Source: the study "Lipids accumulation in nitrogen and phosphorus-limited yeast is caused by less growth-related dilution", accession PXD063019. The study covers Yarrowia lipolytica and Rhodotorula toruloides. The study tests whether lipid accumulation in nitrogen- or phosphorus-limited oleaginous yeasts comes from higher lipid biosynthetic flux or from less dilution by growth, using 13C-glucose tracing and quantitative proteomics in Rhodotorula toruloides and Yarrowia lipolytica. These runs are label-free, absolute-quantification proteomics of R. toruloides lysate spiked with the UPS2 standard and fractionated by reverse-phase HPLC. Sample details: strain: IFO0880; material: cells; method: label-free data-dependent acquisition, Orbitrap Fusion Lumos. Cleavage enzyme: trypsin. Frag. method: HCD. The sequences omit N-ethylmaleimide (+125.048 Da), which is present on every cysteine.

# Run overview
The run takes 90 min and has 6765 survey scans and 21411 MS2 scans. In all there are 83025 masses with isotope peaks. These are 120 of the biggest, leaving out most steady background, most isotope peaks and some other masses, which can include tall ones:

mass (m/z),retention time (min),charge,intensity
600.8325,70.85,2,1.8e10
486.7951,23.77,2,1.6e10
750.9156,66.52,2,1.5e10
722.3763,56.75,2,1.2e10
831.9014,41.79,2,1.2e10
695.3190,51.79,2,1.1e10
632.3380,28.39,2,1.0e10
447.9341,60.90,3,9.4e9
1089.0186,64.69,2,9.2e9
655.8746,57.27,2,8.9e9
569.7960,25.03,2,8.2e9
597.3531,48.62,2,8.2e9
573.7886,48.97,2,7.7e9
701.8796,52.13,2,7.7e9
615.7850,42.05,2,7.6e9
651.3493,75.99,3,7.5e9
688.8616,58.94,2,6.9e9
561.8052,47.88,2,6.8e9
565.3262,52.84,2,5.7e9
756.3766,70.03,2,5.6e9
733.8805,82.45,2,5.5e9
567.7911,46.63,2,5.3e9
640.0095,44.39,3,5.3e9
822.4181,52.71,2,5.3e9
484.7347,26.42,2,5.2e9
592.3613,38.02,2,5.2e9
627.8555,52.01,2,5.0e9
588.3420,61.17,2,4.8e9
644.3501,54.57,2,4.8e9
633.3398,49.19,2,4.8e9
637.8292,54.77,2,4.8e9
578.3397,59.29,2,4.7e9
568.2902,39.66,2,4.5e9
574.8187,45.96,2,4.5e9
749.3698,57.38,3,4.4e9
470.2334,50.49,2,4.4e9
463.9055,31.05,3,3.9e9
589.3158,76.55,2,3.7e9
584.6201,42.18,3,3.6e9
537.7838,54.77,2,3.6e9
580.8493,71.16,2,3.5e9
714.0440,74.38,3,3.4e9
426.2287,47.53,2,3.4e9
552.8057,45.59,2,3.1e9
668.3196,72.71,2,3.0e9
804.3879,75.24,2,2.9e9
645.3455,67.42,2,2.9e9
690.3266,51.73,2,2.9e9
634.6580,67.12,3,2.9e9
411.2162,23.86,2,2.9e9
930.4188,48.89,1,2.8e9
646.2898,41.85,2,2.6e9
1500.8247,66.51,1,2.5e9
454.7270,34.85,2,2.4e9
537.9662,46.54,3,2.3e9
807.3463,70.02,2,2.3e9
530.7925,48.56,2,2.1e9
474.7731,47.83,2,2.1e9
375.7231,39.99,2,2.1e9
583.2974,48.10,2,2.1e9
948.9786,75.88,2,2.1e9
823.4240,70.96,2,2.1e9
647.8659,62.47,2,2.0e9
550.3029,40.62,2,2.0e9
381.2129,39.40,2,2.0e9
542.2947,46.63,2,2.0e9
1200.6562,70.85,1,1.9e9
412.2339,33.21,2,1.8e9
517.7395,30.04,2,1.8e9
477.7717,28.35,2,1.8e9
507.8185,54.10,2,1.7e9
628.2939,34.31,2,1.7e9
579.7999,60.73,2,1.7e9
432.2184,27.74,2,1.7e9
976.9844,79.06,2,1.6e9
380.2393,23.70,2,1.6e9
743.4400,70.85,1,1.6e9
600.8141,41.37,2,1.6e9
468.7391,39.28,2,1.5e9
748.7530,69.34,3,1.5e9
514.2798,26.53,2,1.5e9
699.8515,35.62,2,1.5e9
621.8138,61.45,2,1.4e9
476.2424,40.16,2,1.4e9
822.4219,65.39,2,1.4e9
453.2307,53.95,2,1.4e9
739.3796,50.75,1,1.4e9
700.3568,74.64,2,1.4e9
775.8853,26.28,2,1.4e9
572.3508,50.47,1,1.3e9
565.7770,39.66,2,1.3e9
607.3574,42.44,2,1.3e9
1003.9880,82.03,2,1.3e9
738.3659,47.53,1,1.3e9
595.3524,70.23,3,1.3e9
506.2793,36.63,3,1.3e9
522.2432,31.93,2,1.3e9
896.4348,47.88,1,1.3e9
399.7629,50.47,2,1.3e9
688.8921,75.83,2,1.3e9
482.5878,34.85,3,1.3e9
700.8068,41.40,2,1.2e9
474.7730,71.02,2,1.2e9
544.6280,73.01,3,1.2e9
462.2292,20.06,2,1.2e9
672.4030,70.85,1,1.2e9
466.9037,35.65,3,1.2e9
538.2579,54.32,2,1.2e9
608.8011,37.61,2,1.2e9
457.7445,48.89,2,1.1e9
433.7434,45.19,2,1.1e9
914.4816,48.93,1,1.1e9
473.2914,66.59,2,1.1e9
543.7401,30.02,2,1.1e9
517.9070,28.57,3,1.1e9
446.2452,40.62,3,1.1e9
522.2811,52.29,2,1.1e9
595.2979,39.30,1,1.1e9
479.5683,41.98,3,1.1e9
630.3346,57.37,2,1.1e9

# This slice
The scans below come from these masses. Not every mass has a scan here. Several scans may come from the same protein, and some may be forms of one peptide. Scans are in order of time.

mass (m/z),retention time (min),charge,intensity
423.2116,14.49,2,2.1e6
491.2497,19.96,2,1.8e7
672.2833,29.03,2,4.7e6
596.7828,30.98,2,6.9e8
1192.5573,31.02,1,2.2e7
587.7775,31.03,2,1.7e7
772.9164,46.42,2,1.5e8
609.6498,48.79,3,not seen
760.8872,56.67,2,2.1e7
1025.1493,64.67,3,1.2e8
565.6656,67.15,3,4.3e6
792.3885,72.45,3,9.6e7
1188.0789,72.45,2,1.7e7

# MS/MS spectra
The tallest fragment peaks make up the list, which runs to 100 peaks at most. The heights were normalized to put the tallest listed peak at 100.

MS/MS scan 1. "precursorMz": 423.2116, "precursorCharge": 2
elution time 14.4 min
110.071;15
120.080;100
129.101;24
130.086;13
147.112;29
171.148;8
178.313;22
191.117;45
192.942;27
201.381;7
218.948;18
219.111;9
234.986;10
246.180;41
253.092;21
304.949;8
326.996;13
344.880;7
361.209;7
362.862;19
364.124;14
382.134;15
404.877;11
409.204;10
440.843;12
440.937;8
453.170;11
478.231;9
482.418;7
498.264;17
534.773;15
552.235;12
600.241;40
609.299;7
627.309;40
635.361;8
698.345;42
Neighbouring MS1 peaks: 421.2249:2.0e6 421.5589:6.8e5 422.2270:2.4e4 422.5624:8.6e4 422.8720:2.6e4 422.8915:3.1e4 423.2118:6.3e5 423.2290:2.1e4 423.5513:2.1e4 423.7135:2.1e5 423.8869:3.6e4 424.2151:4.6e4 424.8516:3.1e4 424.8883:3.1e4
Best hit: FAEHDVK
How sure: almost certain
Marked peaks: 110.071: immonium H; 120.080: immonium F; 129.101: y1-H2O; 130.086: y1-NH3; 147.112: y1; 191.117: a2; 219.111: b2; 246.180: y2; 253.092: internal-HD; 361.209: y3; 364.124: internal-EHD-H2O; 382.134: internal-EHD; 453.170: internal-AEHD; 498.264: y4; 600.241: b5; 609.299: y5-H2O; 627.309: y5; 698.345: y6

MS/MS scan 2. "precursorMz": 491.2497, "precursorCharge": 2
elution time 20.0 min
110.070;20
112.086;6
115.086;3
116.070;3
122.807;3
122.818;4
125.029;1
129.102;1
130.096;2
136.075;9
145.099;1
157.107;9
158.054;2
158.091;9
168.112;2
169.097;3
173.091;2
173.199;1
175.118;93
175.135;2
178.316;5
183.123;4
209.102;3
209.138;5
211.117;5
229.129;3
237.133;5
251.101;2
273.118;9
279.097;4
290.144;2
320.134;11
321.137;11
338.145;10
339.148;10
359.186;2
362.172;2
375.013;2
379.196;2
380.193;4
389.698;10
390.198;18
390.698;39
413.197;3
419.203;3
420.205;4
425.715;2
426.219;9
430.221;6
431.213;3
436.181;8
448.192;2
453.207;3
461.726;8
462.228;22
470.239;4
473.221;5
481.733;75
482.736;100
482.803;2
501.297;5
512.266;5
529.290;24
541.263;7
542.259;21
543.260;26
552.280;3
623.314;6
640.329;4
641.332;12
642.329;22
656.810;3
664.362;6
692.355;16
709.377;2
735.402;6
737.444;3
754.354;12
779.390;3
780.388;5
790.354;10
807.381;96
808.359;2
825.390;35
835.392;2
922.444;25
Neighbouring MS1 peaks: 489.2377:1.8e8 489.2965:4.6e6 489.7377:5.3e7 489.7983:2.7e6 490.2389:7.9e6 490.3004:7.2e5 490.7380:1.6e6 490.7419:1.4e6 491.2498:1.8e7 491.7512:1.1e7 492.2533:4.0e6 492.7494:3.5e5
Best hit: RAMAVYDR
How sure: almost certain
Marked peaks: 112.086: immonium R-NH3; 136.075: immonium Y; 157.107: y1-H2O; 158.091: y1-NH3; 175.118: y1; 211.117: b2-NH3; 251.101: internal-YD-CO; 273.118: y2-NH3; 279.097: internal-YD; 290.144: y2; 359.186: b3; 413.197: y7 2+; 430.221: b4; 436.181: y3-NH3; 453.207: y3; 482.736: parent-NH3 2+; 501.297: a5; 512.266: b5-NH3; 529.290: b5; 552.280: y4; 623.314: y5; 664.362: a6; 692.355: b6; 754.354: y6; 779.390: a7; 790.354: b7-NH3; 807.381: b7; 808.359: y7-NH3; 825.390: y7

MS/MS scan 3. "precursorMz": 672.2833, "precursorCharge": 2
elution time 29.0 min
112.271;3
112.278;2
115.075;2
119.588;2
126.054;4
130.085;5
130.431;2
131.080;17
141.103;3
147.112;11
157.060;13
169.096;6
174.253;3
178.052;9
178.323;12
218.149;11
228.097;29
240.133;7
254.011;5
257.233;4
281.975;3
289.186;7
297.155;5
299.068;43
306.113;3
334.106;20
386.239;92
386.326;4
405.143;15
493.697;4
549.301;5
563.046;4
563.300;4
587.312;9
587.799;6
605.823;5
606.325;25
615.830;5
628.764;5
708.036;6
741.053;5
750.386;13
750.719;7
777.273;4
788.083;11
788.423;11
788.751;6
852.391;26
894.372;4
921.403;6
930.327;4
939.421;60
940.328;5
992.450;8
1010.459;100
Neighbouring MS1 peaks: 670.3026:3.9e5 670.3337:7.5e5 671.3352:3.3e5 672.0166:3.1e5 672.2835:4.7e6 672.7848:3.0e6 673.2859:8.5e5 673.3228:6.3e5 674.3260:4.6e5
Best hit: no confident match

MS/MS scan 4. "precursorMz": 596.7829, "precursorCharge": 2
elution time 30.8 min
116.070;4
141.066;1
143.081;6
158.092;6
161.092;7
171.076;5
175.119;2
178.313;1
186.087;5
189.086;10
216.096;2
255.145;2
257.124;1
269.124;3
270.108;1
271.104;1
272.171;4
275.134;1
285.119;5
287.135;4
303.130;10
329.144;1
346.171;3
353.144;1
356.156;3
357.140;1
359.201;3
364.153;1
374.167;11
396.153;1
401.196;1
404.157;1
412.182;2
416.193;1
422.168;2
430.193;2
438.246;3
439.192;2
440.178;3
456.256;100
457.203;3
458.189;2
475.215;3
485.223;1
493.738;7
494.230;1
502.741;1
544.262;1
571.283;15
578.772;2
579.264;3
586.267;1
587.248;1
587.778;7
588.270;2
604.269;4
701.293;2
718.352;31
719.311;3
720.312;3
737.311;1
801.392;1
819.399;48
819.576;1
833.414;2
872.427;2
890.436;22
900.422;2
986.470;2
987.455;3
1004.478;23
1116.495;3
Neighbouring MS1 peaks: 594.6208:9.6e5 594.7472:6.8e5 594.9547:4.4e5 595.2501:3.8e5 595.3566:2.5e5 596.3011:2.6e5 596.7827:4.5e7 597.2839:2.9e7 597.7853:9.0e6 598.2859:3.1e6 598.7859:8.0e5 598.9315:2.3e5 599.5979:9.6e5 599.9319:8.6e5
Best hit: STNATFDPSPR
How sure: almost certain
Marked peaks: 158.092: y1-NH3; 161.092: a2; 171.076: b2-H2O; 175.119: y1; 186.087: internal-NA; 189.086: b2; 216.096: internal-TN; 255.145: y2-NH3; 269.124: internal-TNA-H2O; 272.171: y2; 275.134: a3; 285.119: b3-H2O; 287.135: internal-TNA; 303.130: b3; 346.171: a4; 356.156: b4-H2O; 357.140: b4-NH3; 359.201: y3; 364.153: internal-TFD; 374.167: b4; 401.196: y7-H2O 2+; 438.246: y4-H2O; 456.256: y4; 457.203: b5-H2O; 458.189: b5-NH3; 475.215: b5; 493.738: y9-H2O 2+; 494.230: y9-NH3 2+; 502.741: y9 2+; 544.262: y10-H2O 2+; 571.283: y5; 587.778: parent-H2O 2+; 588.270: parent-NH3 2+; 604.269: b6-H2O; 718.352: y6; 737.311: b7; 801.392: y7-H2O; 819.399: y7; 872.427: y8-H2O; 890.436: y8; 986.470: y9-H2O; 987.455: y9-NH3; 1004.478: y9

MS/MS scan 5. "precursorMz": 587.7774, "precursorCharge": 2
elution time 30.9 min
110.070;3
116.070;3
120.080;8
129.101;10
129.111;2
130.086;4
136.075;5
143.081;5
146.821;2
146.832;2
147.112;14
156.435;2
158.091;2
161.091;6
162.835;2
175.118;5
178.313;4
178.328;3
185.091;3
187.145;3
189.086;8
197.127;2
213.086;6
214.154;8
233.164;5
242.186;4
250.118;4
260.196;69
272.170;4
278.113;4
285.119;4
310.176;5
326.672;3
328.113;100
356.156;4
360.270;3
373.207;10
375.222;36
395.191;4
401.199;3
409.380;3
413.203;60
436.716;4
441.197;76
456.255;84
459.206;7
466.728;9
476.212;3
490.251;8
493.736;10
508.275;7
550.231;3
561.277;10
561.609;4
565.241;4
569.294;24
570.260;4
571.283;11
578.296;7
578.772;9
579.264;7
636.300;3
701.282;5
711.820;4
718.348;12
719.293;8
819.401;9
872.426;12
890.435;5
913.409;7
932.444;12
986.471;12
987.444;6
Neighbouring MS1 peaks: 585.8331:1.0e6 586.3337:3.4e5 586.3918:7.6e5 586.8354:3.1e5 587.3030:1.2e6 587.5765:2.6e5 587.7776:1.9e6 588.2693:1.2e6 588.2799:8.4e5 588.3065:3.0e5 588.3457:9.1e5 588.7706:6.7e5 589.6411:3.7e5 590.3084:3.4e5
Compared with scan 4, this peptide measures about 18.01 Da lighter. Recurring here: that scan's b2, y1, y2, y4, y5 and y6. Moved by the same mass, divided by the ion's charge: scan 4's b7 to 719.293, y8 to 872.426, y9 to 986.471, y9 2+ to 493.736.
Best hit: STNAT[Dehydrated]FDPSPR
How sure: more likely than not
Marked peaks: 120.080: immonium F; 158.091: y1-NH3; 161.091: a2; 175.118: y1; 189.086: b2; 272.170: y2; 285.119: b3-H2O; 356.156: b4-H2O; 401.199: y7 2+; 436.716: y8 2+; 456.255: y4; 493.736: y9 2+; 571.283: y5; 578.772: parent-H2O 2+; 579.264: parent-NH3 2+; 701.282: b7-H2O; 718.348: y6; 719.293: b7; 872.426: y8; 986.471: y9

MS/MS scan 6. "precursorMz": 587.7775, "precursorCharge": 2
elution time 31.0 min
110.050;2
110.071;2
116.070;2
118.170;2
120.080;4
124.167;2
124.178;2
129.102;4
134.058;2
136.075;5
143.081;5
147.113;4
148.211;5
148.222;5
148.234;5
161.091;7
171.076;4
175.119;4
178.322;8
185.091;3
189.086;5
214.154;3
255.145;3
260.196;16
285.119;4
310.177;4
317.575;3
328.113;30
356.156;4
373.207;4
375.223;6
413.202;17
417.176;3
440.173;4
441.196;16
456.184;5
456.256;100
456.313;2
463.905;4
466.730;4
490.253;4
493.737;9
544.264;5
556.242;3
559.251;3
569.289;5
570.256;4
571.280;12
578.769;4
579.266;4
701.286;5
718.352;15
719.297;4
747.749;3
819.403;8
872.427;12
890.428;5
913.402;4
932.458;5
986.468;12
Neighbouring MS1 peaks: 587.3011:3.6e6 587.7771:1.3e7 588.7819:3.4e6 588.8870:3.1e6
Best hit: no reliable match

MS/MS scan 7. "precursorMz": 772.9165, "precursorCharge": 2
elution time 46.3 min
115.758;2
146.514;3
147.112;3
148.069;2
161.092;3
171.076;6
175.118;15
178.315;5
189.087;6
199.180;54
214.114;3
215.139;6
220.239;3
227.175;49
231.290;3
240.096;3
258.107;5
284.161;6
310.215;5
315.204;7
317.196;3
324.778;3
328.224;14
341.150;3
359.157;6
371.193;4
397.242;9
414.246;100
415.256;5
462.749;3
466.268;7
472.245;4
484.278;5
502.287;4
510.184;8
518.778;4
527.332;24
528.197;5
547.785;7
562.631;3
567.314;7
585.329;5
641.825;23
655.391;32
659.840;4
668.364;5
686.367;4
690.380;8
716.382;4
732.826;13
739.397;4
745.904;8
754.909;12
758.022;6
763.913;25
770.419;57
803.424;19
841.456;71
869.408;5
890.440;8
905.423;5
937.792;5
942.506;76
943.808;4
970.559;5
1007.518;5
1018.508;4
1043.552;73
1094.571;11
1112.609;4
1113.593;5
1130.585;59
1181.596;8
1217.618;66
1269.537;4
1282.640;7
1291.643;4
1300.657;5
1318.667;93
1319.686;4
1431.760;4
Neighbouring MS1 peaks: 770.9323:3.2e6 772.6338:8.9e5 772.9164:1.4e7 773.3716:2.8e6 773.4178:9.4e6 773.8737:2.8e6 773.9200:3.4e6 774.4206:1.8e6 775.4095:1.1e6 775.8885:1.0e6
Best hit: LLTSSTTADQLPAAR
How sure: almost certain
Marked peaks: 161.092: internal-TS-CO; 171.076: internal-TS-H2O; 175.118: y1; 189.087: internal-TS; 199.180: a2; 215.139: internal-LT; 227.175: b2; 310.215: b3-H2O; 317.196: y3; 328.224: b3; 397.242: b4-H2O; 414.246: y4; 415.256: b4; 462.749: y9-H2O 2+; 484.278: b5-H2O; 502.287: b5; 527.332: y5; 585.329: b6-H2O; 655.391: y6; 659.840: y13 2+; 686.367: b7-H2O; 716.382: y14 2+; 763.913: parent-H2O 2+; 770.419: y7; 841.456: y8; 890.440: b9; 942.506: y9; 1018.508: b10; 1043.552: y10; 1113.593: b11-H2O; 1130.585: y11; 1217.618: y12; 1300.657: y13-H2O; 1318.667: y13; 1431.760: y14

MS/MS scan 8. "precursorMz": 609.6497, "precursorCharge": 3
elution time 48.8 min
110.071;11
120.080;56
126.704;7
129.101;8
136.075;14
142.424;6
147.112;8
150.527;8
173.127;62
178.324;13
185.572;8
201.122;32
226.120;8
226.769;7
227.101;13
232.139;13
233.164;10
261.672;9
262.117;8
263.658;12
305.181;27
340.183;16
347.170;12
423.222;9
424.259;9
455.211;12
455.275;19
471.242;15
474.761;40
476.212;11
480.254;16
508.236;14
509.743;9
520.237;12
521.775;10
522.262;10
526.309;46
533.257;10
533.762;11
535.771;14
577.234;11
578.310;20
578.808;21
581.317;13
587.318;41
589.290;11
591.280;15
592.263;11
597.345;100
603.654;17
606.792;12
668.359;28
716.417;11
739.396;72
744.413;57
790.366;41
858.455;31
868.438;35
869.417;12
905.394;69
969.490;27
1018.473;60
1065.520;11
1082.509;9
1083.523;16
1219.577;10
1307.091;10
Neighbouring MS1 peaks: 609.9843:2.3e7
Best hit: RAVQAAFNTEASYLSAK
How sure: almost certain
Marked peaks: 120.080: immonium F; 129.101: y1-H2O; 136.075: immonium Y; 147.112: y1; 201.122: y2-NH3; 262.117: internal-FN; 263.658: b5 2+; 305.181: y3; 455.275: b4; 480.254: b9 2+; 526.309: b5; 533.257: y10-H2O 2+; 533.762: y10-H2O 2+ isotope; 535.771: b10-H2O 2+; 597.345: b6; 606.792: y11-H2O 2+; 668.359: y6; 716.417: a7; 739.396: y7; 744.413: b7; 858.455: b8; 868.438: y8; 969.490: y9; 1065.520: y10-H2O; 1083.523: y10
Probable co-eluting peptide: SLLDSNLEDGR, charge 2, m/z 609.80; its peaks: 232.139: y2; 476.212: y4; 589.290: y5; 790.366: y7; 905.394: y8; 1018.473: y9

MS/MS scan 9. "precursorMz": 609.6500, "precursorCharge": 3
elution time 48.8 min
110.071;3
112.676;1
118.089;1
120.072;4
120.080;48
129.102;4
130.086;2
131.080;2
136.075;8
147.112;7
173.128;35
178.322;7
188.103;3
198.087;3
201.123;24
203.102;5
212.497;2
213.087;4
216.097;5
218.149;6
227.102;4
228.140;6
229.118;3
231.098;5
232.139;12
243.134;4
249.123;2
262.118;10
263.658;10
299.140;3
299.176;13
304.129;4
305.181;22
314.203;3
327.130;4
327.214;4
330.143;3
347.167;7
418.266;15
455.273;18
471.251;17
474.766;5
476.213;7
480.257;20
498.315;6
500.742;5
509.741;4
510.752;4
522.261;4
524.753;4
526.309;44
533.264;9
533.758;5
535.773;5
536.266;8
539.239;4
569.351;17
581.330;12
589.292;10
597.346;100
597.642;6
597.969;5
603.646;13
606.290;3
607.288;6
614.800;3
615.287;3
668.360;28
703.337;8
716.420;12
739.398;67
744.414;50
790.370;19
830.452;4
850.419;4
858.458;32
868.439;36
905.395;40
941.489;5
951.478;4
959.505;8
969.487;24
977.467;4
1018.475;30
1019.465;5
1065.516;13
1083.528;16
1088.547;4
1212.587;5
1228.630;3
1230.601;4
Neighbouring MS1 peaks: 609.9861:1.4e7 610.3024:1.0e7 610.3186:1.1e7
Same precursor as scan 8 and at about the same time. The peaks in common include that scan's b9 2+, y1, y3, y6, y7, y8, y9 and y10.
Best hit: RAVQAAFNTEASYLSAK
How sure: almost certain
Marked peaks: 120.080: immonium F; 129.102: y1-H2O; 130.086: y1-NH3; 136.075: immonium Y; 147.112: y1; 188.103: internal-NT-CO; 198.087: internal-NT-H2O; 201.123: y2-NH3; 203.102: internal-TE-CO; 213.087: internal-TE-H2O; 216.097: internal-NT; 218.149: y2; 228.140: b4 2+; 231.098: internal-TE; 262.118: internal-FN; 263.658: b5 2+; 299.176: b6 2+; 305.181: y3; 327.214: b3; 418.266: y4; 455.273: b4; 471.251: b9-H2O 2+; 480.257: b9 2+; 498.315: a5; 526.309: b5; 533.264: y10-H2O 2+; 533.758: y10-NH3 2+; 535.773: b10-H2O 2+; 536.266: b10-NH3 2+; 569.351: a6; 581.330: y5; 597.346: b6; 603.646: parent-H2O 3+; 607.288: y11-NH3 2+; 614.800: b12-H2O 2+; 668.360: y6; 716.420: a7; 739.398: y7; 744.414: b7; 858.458: b8; 868.439: y8; 941.489: b9-H2O; 951.478: y9-H2O; 959.505: b9; 969.487: y9; 1065.516: y10-H2O; 1083.528: y10; 1088.547: b10; 1212.587: y11-H2O; 1230.601: y11
Probable co-eluting peptide: SLLDSNLEDGR, charge 2, m/z 609.80; its peaks: 232.139: y2; 347.167: y3; 476.213: y4; 589.292: y5; 703.337: y6; 790.370: y7; 905.395: y8; 1018.475: y9

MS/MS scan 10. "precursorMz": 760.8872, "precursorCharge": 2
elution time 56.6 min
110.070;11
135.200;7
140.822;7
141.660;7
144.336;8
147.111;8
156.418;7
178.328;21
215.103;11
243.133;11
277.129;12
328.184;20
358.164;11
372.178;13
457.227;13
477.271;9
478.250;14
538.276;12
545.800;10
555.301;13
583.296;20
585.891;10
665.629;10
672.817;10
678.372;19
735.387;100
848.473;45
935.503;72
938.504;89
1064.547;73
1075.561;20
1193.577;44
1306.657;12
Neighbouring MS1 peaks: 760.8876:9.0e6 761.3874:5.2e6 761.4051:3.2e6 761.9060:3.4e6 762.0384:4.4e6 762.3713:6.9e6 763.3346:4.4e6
Best hit: VDLEESIGTVETTK
How sure: almost certain
Marked peaks: 147.111: y1; 215.103: b2; 243.133: internal-LE; 328.184: b3; 372.178: internal-LEE; 457.227: b4; 478.250: y4; 678.372: y6; 735.387: y7; 848.473: y8; 935.503: y9; 1064.547: y10; 1193.577: y11; 1306.657: y12

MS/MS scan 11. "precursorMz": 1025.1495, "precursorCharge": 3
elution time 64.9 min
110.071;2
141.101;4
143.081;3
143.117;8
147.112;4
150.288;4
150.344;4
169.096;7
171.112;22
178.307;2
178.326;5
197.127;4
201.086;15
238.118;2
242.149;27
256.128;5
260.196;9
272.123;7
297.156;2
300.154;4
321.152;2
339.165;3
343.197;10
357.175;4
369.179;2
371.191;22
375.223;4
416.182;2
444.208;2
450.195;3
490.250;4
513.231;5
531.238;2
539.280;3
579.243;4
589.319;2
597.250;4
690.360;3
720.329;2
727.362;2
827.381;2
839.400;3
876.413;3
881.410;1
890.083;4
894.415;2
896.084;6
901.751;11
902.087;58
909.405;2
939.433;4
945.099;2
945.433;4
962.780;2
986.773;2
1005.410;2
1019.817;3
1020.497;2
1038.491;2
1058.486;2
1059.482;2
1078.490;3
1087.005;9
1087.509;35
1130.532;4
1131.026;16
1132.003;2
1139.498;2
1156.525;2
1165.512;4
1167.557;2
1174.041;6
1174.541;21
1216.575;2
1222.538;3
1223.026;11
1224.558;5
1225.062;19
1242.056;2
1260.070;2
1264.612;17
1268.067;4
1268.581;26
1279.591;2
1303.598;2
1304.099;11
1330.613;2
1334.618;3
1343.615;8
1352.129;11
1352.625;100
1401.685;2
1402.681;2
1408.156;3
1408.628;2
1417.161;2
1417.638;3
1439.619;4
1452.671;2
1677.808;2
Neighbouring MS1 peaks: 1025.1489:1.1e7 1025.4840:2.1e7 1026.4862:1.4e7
Best hit: VAAEPASTSSPAQAESSTHPFSGWTVDDLK
How sure: almost certain
Marked peaks: 110.071: immonium H; 143.117: a2; 147.112: y1; 171.112: b2; 238.118: internal-PAS-H2O; 242.149: b3; 256.128: internal-PAS; 260.196: y2; 272.123: internal-AAE; 297.156: internal-PAQ; 343.197: a4; 357.175: internal-PAST; 371.191: b4; 375.223: y3; 444.208: internal-PASTS; 490.250: y4; 531.238: internal-PASTSS; 539.280: b6; 589.319: y5; 690.360: y6; 727.362: b8; 894.415: y16-H2O 2+; 945.433: b20-NH3 2+; 1020.497: y9; 1038.491: y19 2+; 1078.490: y20-NH3 2+; 1087.005: y20 2+; 1130.532: y21 2+; 1165.512: y22-NH3 2+; 1167.557: y10; 1174.041: y22 2+; 1224.558: y23 2+; 1264.612: y11; 1268.067: y24 2+; 1303.598: y25 2+; 1343.615: y26-NH3 2+; 1352.129: y26 2+; 1401.685: y12; 1402.681: y12 isotope; 1408.156: y27-NH3 2+

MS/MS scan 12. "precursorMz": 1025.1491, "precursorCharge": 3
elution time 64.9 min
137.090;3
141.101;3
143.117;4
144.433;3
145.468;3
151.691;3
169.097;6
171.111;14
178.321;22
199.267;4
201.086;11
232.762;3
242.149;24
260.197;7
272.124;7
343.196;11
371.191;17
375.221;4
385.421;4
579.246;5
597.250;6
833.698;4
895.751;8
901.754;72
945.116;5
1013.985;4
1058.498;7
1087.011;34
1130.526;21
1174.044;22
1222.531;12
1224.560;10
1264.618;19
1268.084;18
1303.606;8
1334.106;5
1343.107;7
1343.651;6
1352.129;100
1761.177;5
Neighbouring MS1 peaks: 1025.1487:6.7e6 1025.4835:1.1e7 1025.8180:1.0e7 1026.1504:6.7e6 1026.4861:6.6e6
Same precursor as scan 11 and at about the same time. Shared peaks include that scan's y11, y20 2+, y21 2+, y22 2+, y23 2+, y24 2+, y25 2+ and y26 2+.
Best hit: VAAEPASTSSPAQAESSTHPFSGWTVDDLK
How sure: highly likely
Marked peaks: 141.101: internal-PA-CO; 143.117: a2; 169.097: internal-PA; 171.111: b2; 201.086: internal-AE; 242.149: b3; 260.197: y2; 272.124: internal-AAE; 343.196: a4; 371.191: b4; 375.221: y3; 1087.011: y20 2+; 1130.526: y21 2+; 1174.044: y22 2+; 1224.560: y23 2+; 1264.618: y11; 1268.084: y24 2+; 1303.606: y25 2+; 1343.107: y26-H2O 2+; 1352.129: y26 2+

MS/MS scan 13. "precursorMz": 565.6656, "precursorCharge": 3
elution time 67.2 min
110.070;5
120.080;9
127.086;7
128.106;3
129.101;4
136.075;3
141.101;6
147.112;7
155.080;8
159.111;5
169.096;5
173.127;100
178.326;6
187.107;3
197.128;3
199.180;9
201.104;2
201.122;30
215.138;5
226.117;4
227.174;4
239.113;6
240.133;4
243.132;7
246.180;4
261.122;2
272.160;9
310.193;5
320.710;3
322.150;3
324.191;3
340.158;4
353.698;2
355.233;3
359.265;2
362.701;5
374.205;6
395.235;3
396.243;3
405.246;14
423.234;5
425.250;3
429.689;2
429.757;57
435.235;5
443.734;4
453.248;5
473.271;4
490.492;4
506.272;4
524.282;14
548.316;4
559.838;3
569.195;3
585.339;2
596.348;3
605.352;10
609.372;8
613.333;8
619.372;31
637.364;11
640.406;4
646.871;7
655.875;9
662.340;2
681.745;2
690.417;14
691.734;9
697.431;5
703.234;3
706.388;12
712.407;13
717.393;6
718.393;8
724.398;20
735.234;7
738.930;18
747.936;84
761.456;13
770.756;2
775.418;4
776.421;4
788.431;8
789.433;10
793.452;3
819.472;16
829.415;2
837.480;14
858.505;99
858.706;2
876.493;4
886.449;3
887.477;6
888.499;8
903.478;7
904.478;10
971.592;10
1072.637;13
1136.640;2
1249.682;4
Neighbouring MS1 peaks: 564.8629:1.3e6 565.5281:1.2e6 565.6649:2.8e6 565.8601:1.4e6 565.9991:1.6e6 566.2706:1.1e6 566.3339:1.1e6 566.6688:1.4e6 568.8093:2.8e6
Best hit: SLAITHTIPAAPYLVK
How sure: almost certain
Marked peaks: 110.070: immonium H; 129.101: y1-H2O; 136.075: immonium Y; 141.101: internal-PA-CO; 147.112: y1; 169.096: internal-PA; 173.127: a2; 197.128: internal-IT-H2O; 201.122: b2; 215.138: internal-IT; 239.113: internal-TH; 240.133: internal-PAA; 246.180: y2; 261.122: internal-PY; 272.160: b3; 310.193: y5 2+; 322.150: internal-THT-H2O; 340.158: internal-THT; 353.698: b7-H2O 2+; 359.265: y3; 362.701: b7 2+; 374.205: internal-PYL; 423.234: internal-AITH; 429.757: y8 2+; 473.271: internal-PYLV; 596.348: y11-H2O 2+; 605.352: y11 2+; 613.333: internal-PAAPYL; 619.372: y5; 646.871: y12-H2O 2+; 655.875: y12 2+; 690.417: y6; 706.388: b7-H2O; 724.398: b7; 738.930: y14-H2O 2+; 747.936: y14 2+; 761.456: y7; 819.472: b8-H2O; 837.480: b8; 858.505: y8; 971.592: y9; 1072.637: y10

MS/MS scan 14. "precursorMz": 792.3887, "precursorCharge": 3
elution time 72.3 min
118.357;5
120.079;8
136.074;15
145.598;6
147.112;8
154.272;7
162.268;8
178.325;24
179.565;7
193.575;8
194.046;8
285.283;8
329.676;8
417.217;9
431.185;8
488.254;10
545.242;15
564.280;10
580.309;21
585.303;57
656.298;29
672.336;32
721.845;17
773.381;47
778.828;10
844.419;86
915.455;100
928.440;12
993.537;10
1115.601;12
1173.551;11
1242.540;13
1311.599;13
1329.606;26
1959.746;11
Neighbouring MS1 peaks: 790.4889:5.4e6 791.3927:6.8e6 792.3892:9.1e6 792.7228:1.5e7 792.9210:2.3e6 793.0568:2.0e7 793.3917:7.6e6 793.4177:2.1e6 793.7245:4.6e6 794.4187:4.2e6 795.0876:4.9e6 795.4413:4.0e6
Best hit: ADNYLTHLSSASSLAATSPCLK
How sure: highly likely
Marked peaks: 136.074: immonium Y; 147.112: y1; 488.254: y3; 585.303: y4; 672.336: y5; 721.845: b14-H2O 2+; 773.381: y6; 844.419: y7; 915.455: y8; 928.440: b8; 1173.551: b11; 1329.606: b13-H2O

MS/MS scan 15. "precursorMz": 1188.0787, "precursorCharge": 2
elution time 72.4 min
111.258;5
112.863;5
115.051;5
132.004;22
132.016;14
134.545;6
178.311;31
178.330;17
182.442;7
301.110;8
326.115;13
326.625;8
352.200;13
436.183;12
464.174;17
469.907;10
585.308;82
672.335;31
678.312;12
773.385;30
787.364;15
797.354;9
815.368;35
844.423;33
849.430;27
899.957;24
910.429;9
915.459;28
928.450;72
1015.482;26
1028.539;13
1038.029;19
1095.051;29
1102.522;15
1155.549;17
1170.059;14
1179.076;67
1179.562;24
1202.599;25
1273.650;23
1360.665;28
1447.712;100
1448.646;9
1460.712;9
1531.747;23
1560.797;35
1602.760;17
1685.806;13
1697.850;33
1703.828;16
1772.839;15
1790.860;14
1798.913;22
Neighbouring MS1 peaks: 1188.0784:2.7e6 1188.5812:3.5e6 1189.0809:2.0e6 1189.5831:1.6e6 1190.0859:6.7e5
The same neutral mass as scan 14, at another charge and at about the same time. The peaks in common include that scan's b8, y4, y5, y6, y7 and y8.
Best hit: ADNYLTHLSSASSLAATSPCLK
How sure: almost certain
Marked peaks: 301.110: b3; 326.115: internal-PC; 352.200: internal-LTH; 436.183: a4; 464.174: b4; 585.308: y4; 672.335: y5; 678.312: b6; 773.385: y6; 797.354: b7-H2O; 815.368: b7; 844.423: y7; 849.430: y16 2+; 899.957: y17 2+; 910.429: b8-H2O; 915.459: y8; 928.450: b8; 1015.482: b9; 1028.539: y9; 1038.029: y19 2+; 1095.051: y20 2+; 1102.522: b10; 1155.549: b11-H2O; 1179.076: parent-H2O 2+; 1179.562: parent-NH3 2+; 1202.599: y11; 1273.650: y12; 1360.665: y13; 1447.712: y14; 1460.712: b14; 1531.747: b15; 1560.797: y15; 1602.760: b16; 1685.806: b17-H2O; 1697.850: y16; 1703.828: b17; 1772.839: b18-H2O; 1790.860: b18; 1798.913: y17

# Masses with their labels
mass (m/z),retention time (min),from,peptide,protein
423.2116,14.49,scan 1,FAEHDVK,Clu domain-containing protein (A0A0K3C7H3)
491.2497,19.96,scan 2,RAMAVYDR,Pre-mRNA-splicing factor SYF1 (A0A0K3CGZ9)
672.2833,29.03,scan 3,unassigned,-
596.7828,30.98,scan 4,STNATFDPSPR,Clu domain-containing protein (A0A0K3C7H3)
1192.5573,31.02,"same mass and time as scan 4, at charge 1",STNATFDPSPR,Clu domain-containing protein (A0A0K3C7H3)
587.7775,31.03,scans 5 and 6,STNAT[Dehydrated]FDPSPR (uncertain),"Clu domain-containing protein (A0A0K3C7H3), if the peptide is right"
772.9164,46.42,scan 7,LLTSSTTADQLPAAR,Clu domain-containing protein (A0A0K3C7H3)
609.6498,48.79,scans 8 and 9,RAVQAAFNTEASYLSAK,Pre-mRNA-splicing factor SYF1 (A0A0K3CGZ9)
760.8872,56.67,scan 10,VDLEESIGTVETTK,Pre-mRNA-splicing factor SYF1 (A0A0K3CGZ9)
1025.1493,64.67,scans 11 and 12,VAAEPASTSSPAQAESSTHPFSGWTVDDLK,Clu domain-containing protein (A0A0K3C7H3)
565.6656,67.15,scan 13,SLAITHTIPAAPYLVK,Clu domain-containing protein (A0A0K3C7H3)
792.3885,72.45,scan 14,ADNYLTHLSSASSLAATSPCLK,Clu domain-containing protein (A0A0K3C7H3)
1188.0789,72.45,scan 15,ADNYLTHLSSASSLAATSPCLK,Clu domain-containing protein (A0A0K3C7H3)

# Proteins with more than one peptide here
- Scans 1, 4, 7, 11, 12, 13, 14 and 15: 6 peptides of Clu domain-containing protein (FGENESH: predicted gene_2.689, A0A0K3C7H3). These scans cover residues 271-322, 369-379, 429-444, 460-474 and 710-716 of its 1531 residues. Scan 5 may belong here too.
- Scans 2, 8, 9 and 10: 3 peptides of Pre-mRNA-splicing factor SYF1 (FGENESH: predicted gene_4.98, A0A0K3CGZ9). These scans cover residues 680-693, 800-807 and 917-933 of its 1017 residues.